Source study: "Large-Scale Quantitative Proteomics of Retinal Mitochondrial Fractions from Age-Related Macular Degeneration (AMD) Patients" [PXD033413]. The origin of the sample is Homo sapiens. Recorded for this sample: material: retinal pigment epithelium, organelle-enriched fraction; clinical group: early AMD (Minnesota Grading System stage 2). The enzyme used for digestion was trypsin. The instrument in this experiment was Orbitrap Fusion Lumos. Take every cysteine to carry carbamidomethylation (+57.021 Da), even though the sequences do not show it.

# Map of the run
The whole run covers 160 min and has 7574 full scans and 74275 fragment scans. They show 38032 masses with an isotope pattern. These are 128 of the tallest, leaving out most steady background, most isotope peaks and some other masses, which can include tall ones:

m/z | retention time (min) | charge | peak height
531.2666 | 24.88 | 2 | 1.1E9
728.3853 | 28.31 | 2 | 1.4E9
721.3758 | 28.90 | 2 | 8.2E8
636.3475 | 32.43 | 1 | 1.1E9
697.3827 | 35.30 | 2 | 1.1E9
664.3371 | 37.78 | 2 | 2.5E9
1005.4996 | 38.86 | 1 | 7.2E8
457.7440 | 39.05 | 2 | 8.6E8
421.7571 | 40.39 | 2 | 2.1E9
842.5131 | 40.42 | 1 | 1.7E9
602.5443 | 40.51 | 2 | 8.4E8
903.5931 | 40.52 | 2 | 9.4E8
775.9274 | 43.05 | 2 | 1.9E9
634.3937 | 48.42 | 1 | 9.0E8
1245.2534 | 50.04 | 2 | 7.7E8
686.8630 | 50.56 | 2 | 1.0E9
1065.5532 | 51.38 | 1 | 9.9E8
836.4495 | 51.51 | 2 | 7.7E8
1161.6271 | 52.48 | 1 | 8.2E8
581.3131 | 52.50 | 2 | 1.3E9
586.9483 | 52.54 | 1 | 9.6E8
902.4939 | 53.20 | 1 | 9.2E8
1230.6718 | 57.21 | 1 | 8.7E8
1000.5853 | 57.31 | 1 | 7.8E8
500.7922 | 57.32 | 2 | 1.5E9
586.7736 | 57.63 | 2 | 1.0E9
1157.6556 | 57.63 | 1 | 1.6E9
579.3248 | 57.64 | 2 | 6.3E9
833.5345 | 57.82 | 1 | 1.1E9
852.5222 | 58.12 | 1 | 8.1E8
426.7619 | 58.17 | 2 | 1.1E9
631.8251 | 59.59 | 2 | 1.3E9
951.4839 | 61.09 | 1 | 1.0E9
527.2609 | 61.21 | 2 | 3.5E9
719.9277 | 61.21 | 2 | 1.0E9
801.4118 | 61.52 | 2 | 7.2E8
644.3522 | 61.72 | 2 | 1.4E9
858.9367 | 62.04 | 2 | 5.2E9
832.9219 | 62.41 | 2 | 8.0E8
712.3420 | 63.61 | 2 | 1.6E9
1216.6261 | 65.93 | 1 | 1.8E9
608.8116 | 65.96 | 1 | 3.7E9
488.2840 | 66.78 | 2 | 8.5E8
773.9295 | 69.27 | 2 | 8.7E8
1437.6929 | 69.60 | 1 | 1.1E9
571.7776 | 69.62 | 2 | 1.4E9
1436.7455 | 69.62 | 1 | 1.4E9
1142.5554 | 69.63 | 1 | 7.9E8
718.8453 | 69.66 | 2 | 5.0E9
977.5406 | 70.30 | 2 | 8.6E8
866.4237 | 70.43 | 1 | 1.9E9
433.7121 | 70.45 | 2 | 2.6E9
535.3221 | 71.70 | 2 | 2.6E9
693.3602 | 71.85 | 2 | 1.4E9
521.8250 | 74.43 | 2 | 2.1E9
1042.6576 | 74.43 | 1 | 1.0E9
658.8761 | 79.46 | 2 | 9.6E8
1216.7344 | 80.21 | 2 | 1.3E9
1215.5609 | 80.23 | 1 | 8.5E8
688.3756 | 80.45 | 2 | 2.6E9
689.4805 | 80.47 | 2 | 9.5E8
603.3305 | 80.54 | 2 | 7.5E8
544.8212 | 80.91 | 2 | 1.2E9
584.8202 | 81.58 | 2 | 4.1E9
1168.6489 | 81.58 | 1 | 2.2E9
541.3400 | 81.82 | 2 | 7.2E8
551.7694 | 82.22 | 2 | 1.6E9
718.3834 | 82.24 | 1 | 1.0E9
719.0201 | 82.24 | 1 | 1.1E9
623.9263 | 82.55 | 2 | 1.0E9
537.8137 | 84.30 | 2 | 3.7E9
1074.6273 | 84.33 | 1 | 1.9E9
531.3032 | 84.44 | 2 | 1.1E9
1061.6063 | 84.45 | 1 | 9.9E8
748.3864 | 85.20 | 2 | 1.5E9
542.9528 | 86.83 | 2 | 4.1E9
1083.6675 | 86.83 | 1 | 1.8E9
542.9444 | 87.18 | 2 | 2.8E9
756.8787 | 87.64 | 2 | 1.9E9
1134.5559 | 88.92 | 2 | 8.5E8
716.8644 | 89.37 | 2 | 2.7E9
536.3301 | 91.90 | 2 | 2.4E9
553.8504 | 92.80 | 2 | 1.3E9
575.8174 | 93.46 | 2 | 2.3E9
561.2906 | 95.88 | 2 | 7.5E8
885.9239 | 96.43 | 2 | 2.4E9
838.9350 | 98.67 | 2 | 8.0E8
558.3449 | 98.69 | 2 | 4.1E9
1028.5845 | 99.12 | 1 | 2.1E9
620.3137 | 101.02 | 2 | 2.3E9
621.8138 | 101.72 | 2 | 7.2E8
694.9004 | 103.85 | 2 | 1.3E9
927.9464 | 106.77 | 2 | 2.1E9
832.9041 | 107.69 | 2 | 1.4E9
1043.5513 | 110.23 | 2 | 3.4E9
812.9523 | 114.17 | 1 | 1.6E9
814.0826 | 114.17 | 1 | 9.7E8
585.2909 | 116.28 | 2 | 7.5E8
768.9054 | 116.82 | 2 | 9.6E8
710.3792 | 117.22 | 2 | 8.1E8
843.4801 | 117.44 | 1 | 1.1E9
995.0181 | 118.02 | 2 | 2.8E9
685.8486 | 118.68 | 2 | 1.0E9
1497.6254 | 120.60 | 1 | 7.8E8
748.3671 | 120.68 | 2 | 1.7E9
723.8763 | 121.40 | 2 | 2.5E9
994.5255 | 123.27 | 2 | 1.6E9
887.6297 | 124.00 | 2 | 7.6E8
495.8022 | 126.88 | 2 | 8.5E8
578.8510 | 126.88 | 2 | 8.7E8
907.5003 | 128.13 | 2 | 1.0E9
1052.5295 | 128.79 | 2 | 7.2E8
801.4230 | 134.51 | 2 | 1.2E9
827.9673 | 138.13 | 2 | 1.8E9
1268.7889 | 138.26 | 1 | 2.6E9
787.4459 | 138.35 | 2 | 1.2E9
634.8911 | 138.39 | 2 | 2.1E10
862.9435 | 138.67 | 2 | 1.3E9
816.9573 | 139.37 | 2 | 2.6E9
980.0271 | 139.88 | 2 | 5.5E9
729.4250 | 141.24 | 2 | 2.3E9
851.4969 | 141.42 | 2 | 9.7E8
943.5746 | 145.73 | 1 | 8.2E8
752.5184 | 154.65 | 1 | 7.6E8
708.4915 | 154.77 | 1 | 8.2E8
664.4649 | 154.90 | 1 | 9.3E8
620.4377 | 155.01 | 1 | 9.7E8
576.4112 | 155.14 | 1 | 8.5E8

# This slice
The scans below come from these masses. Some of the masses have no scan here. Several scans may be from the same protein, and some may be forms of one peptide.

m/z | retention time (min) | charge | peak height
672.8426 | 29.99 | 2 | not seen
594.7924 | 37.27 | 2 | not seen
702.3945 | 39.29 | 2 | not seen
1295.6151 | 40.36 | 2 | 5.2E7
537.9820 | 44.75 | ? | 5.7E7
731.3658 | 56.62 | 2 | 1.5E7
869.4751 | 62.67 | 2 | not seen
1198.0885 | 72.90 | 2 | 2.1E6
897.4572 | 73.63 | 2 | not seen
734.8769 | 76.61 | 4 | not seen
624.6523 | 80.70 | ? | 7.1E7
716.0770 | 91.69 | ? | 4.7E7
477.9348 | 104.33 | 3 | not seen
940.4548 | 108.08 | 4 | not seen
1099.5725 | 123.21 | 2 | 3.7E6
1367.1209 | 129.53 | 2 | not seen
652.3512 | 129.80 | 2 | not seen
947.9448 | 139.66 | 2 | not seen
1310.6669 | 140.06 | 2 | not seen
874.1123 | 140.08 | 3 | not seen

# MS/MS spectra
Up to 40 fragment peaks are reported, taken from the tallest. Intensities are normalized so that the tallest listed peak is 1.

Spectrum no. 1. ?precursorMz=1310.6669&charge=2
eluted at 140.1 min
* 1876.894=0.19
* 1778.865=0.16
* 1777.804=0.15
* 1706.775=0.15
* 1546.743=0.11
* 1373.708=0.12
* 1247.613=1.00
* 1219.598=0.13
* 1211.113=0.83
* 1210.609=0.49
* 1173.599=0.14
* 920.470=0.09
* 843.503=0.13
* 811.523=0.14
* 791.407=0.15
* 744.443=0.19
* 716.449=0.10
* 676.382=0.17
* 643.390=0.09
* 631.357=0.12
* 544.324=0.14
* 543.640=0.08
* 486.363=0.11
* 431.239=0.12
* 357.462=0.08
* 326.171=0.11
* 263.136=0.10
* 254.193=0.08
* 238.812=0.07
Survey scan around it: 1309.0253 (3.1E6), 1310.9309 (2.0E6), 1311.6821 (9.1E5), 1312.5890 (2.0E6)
Fragment assignments:
676.382 y6
791.407 y7
1247.613 y11
1546.743 y14
1706.775 y15
1777.804 y16
1876.894 y17
1210.609 y22++
631.357 b6
744.443 b7
843.503 b8
1373.708 b13
716.449 a7
326.171 LDP internal
431.239 PPVH internal
544.324 PPVHI internal
643.390 PPVHIV internal
1211.113 y22++ isotope
Best candidate: SLPPVHIVACALDPMLDDSVMLAR (confidence 90%)
Protein: Hormone-sensitive lipase (LIPE, Q05469)

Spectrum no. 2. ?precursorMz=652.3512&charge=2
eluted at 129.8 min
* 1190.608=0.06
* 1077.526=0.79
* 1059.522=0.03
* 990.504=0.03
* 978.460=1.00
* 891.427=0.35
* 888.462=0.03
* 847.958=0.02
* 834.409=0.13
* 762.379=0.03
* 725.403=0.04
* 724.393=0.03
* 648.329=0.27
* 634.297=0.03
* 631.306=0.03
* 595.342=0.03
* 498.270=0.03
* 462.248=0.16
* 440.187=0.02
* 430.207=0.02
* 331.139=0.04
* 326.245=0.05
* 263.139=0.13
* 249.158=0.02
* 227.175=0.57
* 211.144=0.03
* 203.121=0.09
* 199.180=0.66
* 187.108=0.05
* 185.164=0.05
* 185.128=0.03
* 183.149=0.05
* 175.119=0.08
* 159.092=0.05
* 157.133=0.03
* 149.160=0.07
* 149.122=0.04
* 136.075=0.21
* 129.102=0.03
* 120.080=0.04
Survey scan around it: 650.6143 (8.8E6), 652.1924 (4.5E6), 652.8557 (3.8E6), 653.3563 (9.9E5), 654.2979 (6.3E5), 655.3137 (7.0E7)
Fragment assignments:
175.119 y1
462.248 y4
648.329 y5
834.409 y6
891.427 y7
978.460 y8
1077.526 y9
1190.608 y10
227.175 b2
326.245 b3
631.306 y5-NH3
1059.522 y9-H2O
199.180 a2
187.108 VS internal
331.139 SGW internal
430.207 VSGW internal
159.092 imm(W)
Best candidate: LLVSGWWGMVR (confidence 99%)
Protein: Delta(14)-sterol reductase TM7SF2 (TM7SF2, O76062)

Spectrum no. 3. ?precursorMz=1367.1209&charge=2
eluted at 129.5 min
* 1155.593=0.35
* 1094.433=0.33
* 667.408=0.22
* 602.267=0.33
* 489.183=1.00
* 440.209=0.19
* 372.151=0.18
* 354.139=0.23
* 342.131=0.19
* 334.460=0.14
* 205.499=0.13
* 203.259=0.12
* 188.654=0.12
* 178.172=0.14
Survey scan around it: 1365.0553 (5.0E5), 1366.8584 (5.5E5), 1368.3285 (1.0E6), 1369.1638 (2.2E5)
Fragment assignments:
489.183 y4
602.267 y5
1155.593 y10
372.151 b4
354.139 b4-H2O
342.131 PED internal
Best candidate: EANGLPIMESNCFDPSKIQLPEDE (confidence 60%)
Protein: NADH dehydrogenase [ubiquinone] 1 beta subcomplex subunit 11, mitochondrial (NDUFB11, Q9NX14), if the peptide is right

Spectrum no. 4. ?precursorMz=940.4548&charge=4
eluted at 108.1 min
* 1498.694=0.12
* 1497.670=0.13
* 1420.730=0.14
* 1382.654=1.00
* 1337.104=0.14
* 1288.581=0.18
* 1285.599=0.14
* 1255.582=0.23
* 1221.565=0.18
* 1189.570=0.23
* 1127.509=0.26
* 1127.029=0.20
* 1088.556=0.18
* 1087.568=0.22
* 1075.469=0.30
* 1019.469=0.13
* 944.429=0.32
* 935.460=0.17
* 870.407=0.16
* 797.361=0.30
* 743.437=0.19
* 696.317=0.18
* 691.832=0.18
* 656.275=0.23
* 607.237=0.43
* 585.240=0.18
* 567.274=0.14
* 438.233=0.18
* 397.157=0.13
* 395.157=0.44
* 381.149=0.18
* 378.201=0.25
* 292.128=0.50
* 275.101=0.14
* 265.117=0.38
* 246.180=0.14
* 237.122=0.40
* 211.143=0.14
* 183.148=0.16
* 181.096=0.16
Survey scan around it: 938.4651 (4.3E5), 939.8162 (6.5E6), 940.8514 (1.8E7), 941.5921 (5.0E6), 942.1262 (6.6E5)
Fragment assignments:
438.233 y3
567.274 y4
696.317 y5
797.361 y6
944.429 y7
1075.469 y8
1285.599 y10
1382.654 y11
691.832 y11++
1497.670 y12
1019.469 y17++
292.128 b2
743.437 b6
1087.568 b9
275.101 b2-NH3
183.148 PI-CO internal
211.143 PI internal
381.149 HQD internal
Best candidate: YQKPIIQSEYGAETIAGFHQDPPLMFTEEYQK (confidence 90%)
Protein: Beta-glucuronidase (GUSB, P08236)

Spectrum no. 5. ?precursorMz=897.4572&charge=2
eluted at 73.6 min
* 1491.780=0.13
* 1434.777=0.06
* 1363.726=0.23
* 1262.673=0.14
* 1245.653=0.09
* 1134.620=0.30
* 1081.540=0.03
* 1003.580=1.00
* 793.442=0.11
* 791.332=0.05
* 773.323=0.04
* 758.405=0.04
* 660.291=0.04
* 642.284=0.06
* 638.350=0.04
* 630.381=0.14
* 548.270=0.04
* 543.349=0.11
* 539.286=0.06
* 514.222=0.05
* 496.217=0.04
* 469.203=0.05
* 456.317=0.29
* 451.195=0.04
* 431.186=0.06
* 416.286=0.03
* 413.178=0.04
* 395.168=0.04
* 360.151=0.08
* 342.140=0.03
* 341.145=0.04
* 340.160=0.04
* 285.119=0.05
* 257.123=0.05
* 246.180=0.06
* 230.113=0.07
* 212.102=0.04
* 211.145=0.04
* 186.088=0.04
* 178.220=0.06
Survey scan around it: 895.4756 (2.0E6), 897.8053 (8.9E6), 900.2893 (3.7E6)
Fragment assignments:
246.180 y2
456.317 y4
543.349 y5
630.381 y6
793.442 y7
1003.580 y9
1134.620 y10
1262.673 y11
1363.726 y12
1491.780 y14
360.151 b4
431.186 b5
660.291 b7
791.332 b8
1245.653 y11-NH3
285.119 b3-H2O
342.140 b4-H2O
413.178 b5-H2O
514.222 b6-H2O
642.284 b7-H2O
773.323 b8-H2O
186.088 QG internal
211.145 PL internal
212.102 TQ-H2O internal
230.113 TQ internal
257.123 QGA internal
548.270 PLYSS internal
Best candidate: SSQGATQMPLYSSPIVK (confidence 99%)
Protein: Hormone-sensitive lipase (LIPE, Q05469)

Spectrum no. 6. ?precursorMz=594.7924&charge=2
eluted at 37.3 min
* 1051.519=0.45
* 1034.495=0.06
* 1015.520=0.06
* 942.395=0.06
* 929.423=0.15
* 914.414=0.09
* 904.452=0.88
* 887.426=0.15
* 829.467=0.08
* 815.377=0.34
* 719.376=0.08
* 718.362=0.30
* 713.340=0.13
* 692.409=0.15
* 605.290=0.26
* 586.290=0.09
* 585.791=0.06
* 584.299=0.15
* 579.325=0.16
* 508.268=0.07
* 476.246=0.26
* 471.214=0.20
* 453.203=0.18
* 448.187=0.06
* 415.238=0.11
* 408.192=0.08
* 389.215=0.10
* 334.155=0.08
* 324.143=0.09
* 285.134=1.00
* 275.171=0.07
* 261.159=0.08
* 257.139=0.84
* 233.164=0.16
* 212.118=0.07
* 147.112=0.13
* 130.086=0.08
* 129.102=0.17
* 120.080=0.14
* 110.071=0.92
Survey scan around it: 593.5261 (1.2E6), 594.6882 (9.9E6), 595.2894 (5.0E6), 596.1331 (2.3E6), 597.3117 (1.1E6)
Fragment assignments:
147.112 y1
275.171 y2
389.215 y3
476.246 y4
605.290 y5
904.452 y7
1051.519 y8
285.134 b2
471.214 b3
584.299 b4
713.340 b5
914.414 b7
129.102 y1-H2O
130.086 y1-NH3
887.426 y7-NH3
1034.495 y8-NH3
453.203 b3-H2O
257.139 a2
585.791 prec-H2O++
334.155 FW internal
110.071 imm(H)
120.080 imm(F)
Best candidate: HFWIESNQK (confidence 99%)
Protein: Cytochrome P450 4V2 (CYP4V2, Q6ZWL3)

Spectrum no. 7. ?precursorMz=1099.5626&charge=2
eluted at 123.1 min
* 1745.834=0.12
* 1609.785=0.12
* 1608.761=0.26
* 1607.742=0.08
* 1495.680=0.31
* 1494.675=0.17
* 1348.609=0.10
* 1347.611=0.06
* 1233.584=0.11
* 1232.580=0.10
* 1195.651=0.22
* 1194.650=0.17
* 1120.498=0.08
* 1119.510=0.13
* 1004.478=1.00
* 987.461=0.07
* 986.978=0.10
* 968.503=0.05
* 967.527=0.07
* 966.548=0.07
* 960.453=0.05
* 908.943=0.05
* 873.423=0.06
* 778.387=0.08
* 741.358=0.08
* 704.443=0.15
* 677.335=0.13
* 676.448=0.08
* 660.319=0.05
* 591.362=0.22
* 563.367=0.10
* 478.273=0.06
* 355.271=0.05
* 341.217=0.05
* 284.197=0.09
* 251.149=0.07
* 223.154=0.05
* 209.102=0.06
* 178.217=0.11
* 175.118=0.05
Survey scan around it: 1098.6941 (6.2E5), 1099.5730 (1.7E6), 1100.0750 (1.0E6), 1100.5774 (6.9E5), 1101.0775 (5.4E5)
Fragment assignments:
175.118 y1
677.335 y6
778.387 y7
1004.478 y9
1119.510 y10
1232.580 y11
1347.611 y12
1494.675 y13
1607.742 y14
284.197 b3
591.362 b6
704.443 b7
966.548 b9
1194.650 b11
660.319 y6-NH3
987.461 y9-NH3
563.367 a6
676.448 a7
209.102 AH internal
223.154 HL-CO internal
251.149 HL internal
341.217 LGVA internal
1195.651 b11 isotope
1233.584 y11 isotope
1495.680 y13 isotope
Best candidate: LLGVAHLFDLDPETPANGYR (confidence 99%)
Protein: Hormone-sensitive lipase (LIPE, Q05469)

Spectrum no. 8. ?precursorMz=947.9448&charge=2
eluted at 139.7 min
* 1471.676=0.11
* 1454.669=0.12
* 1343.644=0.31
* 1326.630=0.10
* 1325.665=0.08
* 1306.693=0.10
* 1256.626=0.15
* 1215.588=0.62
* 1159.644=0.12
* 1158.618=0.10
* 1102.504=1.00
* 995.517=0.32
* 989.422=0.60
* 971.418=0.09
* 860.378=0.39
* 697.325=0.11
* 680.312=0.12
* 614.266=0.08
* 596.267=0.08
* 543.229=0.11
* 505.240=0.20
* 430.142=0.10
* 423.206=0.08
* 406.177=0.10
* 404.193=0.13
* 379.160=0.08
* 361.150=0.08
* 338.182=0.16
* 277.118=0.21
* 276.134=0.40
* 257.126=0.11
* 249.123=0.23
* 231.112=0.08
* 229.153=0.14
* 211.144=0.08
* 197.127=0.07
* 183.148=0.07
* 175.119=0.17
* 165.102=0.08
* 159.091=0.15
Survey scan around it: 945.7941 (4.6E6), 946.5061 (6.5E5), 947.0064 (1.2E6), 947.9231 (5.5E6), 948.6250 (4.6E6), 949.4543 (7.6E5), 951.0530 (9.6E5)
Fragment assignments:
175.119 y1
338.182 y2
596.267 y4
860.378 y6
989.422 y7
1102.504 y8
1215.588 y9
1343.644 y10
277.118 b2
971.418 y7-H2O
1326.630 y10-NH3
1454.669 y11-NH3
406.177 b3-H2O
249.123 a2
257.126 QQ internal
276.134 FQ internal
404.193 FQQ internal
423.206 FFQ internal
Best candidate: EFFQQIIEYTEEYR (confidence 99%)
Protein: Cytochrome P450 4V2 (CYP4V2, Q6ZWL3)

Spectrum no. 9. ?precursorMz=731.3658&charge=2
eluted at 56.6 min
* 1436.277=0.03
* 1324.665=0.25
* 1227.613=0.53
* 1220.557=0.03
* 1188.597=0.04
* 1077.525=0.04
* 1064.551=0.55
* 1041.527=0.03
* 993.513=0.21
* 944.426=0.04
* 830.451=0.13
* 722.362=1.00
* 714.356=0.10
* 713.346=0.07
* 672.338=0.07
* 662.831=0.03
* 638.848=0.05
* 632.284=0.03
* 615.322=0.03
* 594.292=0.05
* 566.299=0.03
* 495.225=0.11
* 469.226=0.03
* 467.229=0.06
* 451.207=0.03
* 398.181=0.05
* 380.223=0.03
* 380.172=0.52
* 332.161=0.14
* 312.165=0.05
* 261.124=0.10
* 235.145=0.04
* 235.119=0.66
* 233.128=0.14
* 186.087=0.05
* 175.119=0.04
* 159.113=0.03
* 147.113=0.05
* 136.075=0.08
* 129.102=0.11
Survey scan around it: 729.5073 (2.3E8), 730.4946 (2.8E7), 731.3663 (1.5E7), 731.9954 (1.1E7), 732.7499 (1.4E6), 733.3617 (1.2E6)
Fragment assignments:
175.119 y1
830.451 y8
993.513 y9
1064.551 y10
1227.613 y11
1324.665 y12
662.831 y12++
235.119 b2
398.181 b3
632.284 b5
312.165 y3-NH3
714.356 y7-NH3
380.172 b3-H2O
451.207 b4-H2O
713.346 b6-H2O
722.362 prec-H2O++
233.128 PY-CO internal
261.124 PY internal
332.161 PYA internal
495.225 PYAY internal
594.292 PYAYV internal
136.075 imm(Y)
Best candidate: HPYAYVPFSAGPR (confidence 99%)
Protein: Cytochrome P450 4V2 (CYP4V2, Q6ZWL3)

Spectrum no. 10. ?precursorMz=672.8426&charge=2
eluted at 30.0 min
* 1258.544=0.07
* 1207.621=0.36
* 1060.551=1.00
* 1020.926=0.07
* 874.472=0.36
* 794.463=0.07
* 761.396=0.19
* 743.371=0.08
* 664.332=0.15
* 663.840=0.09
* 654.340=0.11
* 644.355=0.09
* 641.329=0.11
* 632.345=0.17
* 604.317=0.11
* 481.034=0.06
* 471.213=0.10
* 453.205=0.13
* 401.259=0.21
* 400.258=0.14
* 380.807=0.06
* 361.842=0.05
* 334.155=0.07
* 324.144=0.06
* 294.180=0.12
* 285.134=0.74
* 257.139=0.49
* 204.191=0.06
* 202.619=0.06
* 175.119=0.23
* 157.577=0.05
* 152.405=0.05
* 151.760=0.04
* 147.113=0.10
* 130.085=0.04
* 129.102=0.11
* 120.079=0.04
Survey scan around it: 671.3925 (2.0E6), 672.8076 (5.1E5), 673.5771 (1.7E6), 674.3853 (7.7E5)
Compared with scan 6, the neutral mass is about 156.10 Da heavier. Recurring here: that scan's b2 and b3. Shifted by that mass: that scan's y4 to 632.345 (y5 here), y5 to 761.396 (y6 here), y7 to 1060.551 (y8 here), y8 to 1207.621 (y9 here).
Fragment assignments:
175.119 y1
632.345 y5
761.396 y6
874.472 y7
1060.551 y8
1207.621 y9
604.317 y9++
285.134 b2
471.213 b3
743.371 y6-H2O
453.205 b3-H2O
257.139 a2
663.840 prec-H2O++
664.332 prec-NH3++
334.155 FW internal
120.079 imm(F)
Best candidate: HFWIESNQKR (confidence 99%)
Protein: Cytochrome P450 4V2 (CYP4V2, Q6ZWL3)

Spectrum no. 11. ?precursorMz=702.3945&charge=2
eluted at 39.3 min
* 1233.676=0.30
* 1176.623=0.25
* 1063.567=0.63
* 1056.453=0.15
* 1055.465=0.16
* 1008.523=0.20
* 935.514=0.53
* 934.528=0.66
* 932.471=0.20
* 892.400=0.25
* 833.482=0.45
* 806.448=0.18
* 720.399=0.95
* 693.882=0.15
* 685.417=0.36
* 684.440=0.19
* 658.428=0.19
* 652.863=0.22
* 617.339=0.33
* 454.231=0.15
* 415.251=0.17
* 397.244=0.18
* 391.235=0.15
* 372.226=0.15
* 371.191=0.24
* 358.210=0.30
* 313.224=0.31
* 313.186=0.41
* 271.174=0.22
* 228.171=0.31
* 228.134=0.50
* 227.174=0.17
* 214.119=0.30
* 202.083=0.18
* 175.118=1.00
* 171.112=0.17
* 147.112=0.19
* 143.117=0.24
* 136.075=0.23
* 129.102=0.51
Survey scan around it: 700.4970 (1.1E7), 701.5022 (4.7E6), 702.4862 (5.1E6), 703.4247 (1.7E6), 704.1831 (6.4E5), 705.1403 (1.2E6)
Fragment assignments:
147.112 y1
720.399 y7
833.482 y8
934.528 y9
1063.567 y10
1233.676 y12
617.339 y12++
652.863 y13++
171.112 b2
228.134 b3
129.102 y1-H2O
143.117 a2
693.882 prec-NH3++
371.191 AGLE internal
Best candidate: VAGLETISTATGRK (confidence 99%)
Protein: Delta(14)-sterol reductase TM7SF2 (TM7SF2, O76062)

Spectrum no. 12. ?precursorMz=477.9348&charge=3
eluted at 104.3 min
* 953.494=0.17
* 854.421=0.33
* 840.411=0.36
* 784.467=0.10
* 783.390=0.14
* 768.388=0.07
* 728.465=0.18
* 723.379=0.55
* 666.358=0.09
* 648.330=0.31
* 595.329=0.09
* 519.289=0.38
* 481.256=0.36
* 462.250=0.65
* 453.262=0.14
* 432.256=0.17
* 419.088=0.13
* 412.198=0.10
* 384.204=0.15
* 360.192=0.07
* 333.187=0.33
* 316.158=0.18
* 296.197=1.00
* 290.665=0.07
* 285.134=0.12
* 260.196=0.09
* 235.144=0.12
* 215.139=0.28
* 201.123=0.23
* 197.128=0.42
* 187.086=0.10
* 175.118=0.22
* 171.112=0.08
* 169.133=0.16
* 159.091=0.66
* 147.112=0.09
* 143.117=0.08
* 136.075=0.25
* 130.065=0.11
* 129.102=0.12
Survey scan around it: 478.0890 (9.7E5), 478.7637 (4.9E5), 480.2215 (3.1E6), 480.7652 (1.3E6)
Compared with scan 2, the neutral mass is about 128.09 Da heavier. The peaks in common include that scan's y1, y4 and y5.
Fragment assignments:
175.118 y1
462.250 y4
648.330 y5
784.467 b7
316.158 y5-NH3++
169.133 b3-H2O++
159.091 imm(W)
Best candidate: KLLVSGWWGMVR (confidence 90%)
Protein: Delta(14)-sterol reductase TM7SF2 (TM7SF2, O76062)

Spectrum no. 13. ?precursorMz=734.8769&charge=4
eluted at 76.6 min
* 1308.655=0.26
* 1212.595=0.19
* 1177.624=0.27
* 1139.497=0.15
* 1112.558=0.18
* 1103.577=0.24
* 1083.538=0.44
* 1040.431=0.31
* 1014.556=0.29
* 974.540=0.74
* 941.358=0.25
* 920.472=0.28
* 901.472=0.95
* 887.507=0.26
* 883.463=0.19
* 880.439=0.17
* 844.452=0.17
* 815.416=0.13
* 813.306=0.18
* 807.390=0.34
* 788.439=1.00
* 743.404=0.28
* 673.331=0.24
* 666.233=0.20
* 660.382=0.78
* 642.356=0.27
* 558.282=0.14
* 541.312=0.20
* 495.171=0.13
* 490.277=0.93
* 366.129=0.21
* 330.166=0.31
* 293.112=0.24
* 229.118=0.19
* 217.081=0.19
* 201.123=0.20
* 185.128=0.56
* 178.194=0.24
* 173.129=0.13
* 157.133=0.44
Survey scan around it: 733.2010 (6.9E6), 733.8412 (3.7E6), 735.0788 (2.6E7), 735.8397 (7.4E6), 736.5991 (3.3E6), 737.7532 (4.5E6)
Fragment assignments:
541.312 y5
642.356 y6
743.404 y7
844.452 y8
901.472 y9
1014.556 y10
1177.624 y11
1308.655 y12
1112.558 y21++
185.128 b2
880.439 b17++
883.463 y9-H2O
157.133 a2
330.166 VET internal
Best candidate: LAVETAQGLDGHSHLVMYLGTTTGSLHK (confidence 90%)
Protein: Semaphorin-4A (SEMA4A, Q9H3S1)

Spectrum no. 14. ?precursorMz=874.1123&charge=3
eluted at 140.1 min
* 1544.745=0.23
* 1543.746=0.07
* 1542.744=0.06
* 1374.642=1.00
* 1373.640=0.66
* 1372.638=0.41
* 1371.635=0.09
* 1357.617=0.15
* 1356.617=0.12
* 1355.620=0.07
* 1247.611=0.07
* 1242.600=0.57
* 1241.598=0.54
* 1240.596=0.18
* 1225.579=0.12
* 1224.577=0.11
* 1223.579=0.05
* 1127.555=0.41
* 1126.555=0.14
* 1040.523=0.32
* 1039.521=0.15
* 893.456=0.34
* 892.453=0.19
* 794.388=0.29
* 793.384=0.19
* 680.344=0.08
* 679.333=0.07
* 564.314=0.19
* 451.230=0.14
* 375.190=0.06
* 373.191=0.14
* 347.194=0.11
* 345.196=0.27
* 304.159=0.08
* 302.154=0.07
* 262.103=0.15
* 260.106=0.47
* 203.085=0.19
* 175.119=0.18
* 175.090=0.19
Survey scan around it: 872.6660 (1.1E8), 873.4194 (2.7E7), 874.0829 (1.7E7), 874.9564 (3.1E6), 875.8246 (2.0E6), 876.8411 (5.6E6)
Fragment assignments:
175.119 y1
1247.611 y11
564.314 b11-H2O++
Best candidate: SLPPVHIVACALDPMLDDSVMLAR (confidence 60%)
Protein: Hormone-sensitive lipase (LIPE, Q05469), if the peptide is right

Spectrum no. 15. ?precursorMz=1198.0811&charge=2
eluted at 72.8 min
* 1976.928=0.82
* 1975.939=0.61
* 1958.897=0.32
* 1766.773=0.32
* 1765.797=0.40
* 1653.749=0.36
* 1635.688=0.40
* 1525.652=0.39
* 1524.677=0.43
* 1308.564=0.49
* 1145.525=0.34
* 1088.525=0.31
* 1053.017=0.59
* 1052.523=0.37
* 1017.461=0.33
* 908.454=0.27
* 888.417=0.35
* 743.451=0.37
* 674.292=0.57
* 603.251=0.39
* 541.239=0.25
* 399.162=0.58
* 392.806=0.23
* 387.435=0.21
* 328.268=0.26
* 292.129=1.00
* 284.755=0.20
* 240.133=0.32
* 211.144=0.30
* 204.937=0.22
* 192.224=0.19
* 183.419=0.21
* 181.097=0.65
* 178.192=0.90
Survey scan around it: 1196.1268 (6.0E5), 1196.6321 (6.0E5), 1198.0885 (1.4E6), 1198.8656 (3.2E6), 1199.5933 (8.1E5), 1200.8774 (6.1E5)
Fragment assignments:
399.162 y3
603.251 y5
674.292 y6
888.417 y8
1017.461 y9
1145.525 y11
1308.564 y12
1524.677 y14
1765.797 y16
1975.939 y18
1052.523 y19++
292.129 b2
743.451 b6
1635.688 y15-NH3
1958.897 y18-NH3
211.144 PI internal
1053.017 y19++ isotope
1976.928 y18 isotope
Best candidate: YQKPIIQSEYGAETIAGFHQD (confidence 99%)
Protein: Beta-glucuronidase (GUSB, P08236)

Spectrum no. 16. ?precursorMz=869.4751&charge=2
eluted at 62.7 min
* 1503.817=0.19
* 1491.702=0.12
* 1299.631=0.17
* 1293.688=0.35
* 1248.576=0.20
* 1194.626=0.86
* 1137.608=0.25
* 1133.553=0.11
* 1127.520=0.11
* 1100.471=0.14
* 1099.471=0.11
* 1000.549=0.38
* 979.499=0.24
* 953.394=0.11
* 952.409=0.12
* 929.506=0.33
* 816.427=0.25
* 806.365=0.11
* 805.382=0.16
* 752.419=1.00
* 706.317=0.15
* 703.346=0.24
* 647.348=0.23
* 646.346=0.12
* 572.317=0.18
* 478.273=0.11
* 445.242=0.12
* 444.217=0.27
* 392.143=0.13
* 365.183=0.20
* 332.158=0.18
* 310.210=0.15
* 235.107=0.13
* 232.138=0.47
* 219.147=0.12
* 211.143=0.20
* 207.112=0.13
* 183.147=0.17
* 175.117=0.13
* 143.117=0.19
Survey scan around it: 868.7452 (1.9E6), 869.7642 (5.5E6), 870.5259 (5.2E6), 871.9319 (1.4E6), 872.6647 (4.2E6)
Fragment assignments:
175.117 y1
232.138 y2
444.217 y4
572.317 y5
703.346 y6
816.427 y7
929.506 y8
1000.549 y9
1137.608 y10
1194.626 y11
1293.688 y12
647.348 y12++
1503.817 y14
752.419 y14++
235.107 b2
332.158 b3
445.242 b4
207.112 a2
183.147 PL-CO internal
211.143 PL internal
310.210 PLV internal
Best candidate: AYPLVGHALLMKPDGR (confidence 99%)
Protein: Cytochrome P450 4V2 (CYP4V2, Q6ZWL3)

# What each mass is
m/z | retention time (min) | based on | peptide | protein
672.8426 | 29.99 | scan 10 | HFWIESNQKR | CYP4V2
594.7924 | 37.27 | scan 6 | HFWIESNQK | CYP4V2
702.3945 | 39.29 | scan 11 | VAGLETISTATGRK | TM7SF2
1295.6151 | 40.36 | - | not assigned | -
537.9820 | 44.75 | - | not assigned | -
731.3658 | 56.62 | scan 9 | HPYAYVPFSAGPR | CYP4V2
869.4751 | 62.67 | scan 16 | AYPLVGHALLMKPDGR | CYP4V2
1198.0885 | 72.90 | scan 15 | YQKPIIQSEYGAETIAGFHQD | GUSB
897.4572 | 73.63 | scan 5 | SSQGATQMPLYSSPIVK | LIPE
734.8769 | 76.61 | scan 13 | LAVETAQGLDGHSHLVMYLGTTTGSLHK | SEMA4A
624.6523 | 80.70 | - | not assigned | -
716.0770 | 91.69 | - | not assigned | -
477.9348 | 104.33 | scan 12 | KLLVSGWWGMVR | TM7SF2
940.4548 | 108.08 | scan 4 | YQKPIIQSEYGAETIAGFHQDPPLMFTEEYQK | GUSB
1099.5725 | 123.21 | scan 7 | LLGVAHLFDLDPETPANGYR | LIPE
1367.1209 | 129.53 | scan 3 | EANGLPIMESNCFDPSKIQLPEDE (uncertain) | NDUFB11, if the peptide is right
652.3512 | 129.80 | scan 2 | LLVSGWWGMVR | TM7SF2
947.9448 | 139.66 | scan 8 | EFFQQIIEYTEEYR | CYP4V2
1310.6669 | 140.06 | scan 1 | SLPPVHIVACALDPMLDDSVMLAR | LIPE
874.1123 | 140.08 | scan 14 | SLPPVHIVACALDPMLDDSVMLAR (uncertain) | LIPE, if the peptide is right

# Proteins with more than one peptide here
- Scans 1, 5 and 7: 3 peptides of Hormone-sensitive lipase (LIPE, Q05469). These scans cover residues 355-374, 950-966 and 982-1005 of its 1076 residues. Scan 14 may belong here too.
- Scans 2, 11 and 12: 3 peptides of Delta(14)-sterol reductase TM7SF2 (TM7SF2, O76062). These scans cover residues 323-347 of its 418 residues.
- Scans 4 and 15: 2 peptides of Beta-glucuronidase (GUSB, P08236). These scans cover residues 532-563 of its 651 residues.
- Scans 6, 8, 9, 10 and 16: 5 peptides of Cytochrome P450 4V2 (CYP4V2, Q6ZWL3). These scans cover residues 56-85, 453-465 and 487-496 of its 525 residues.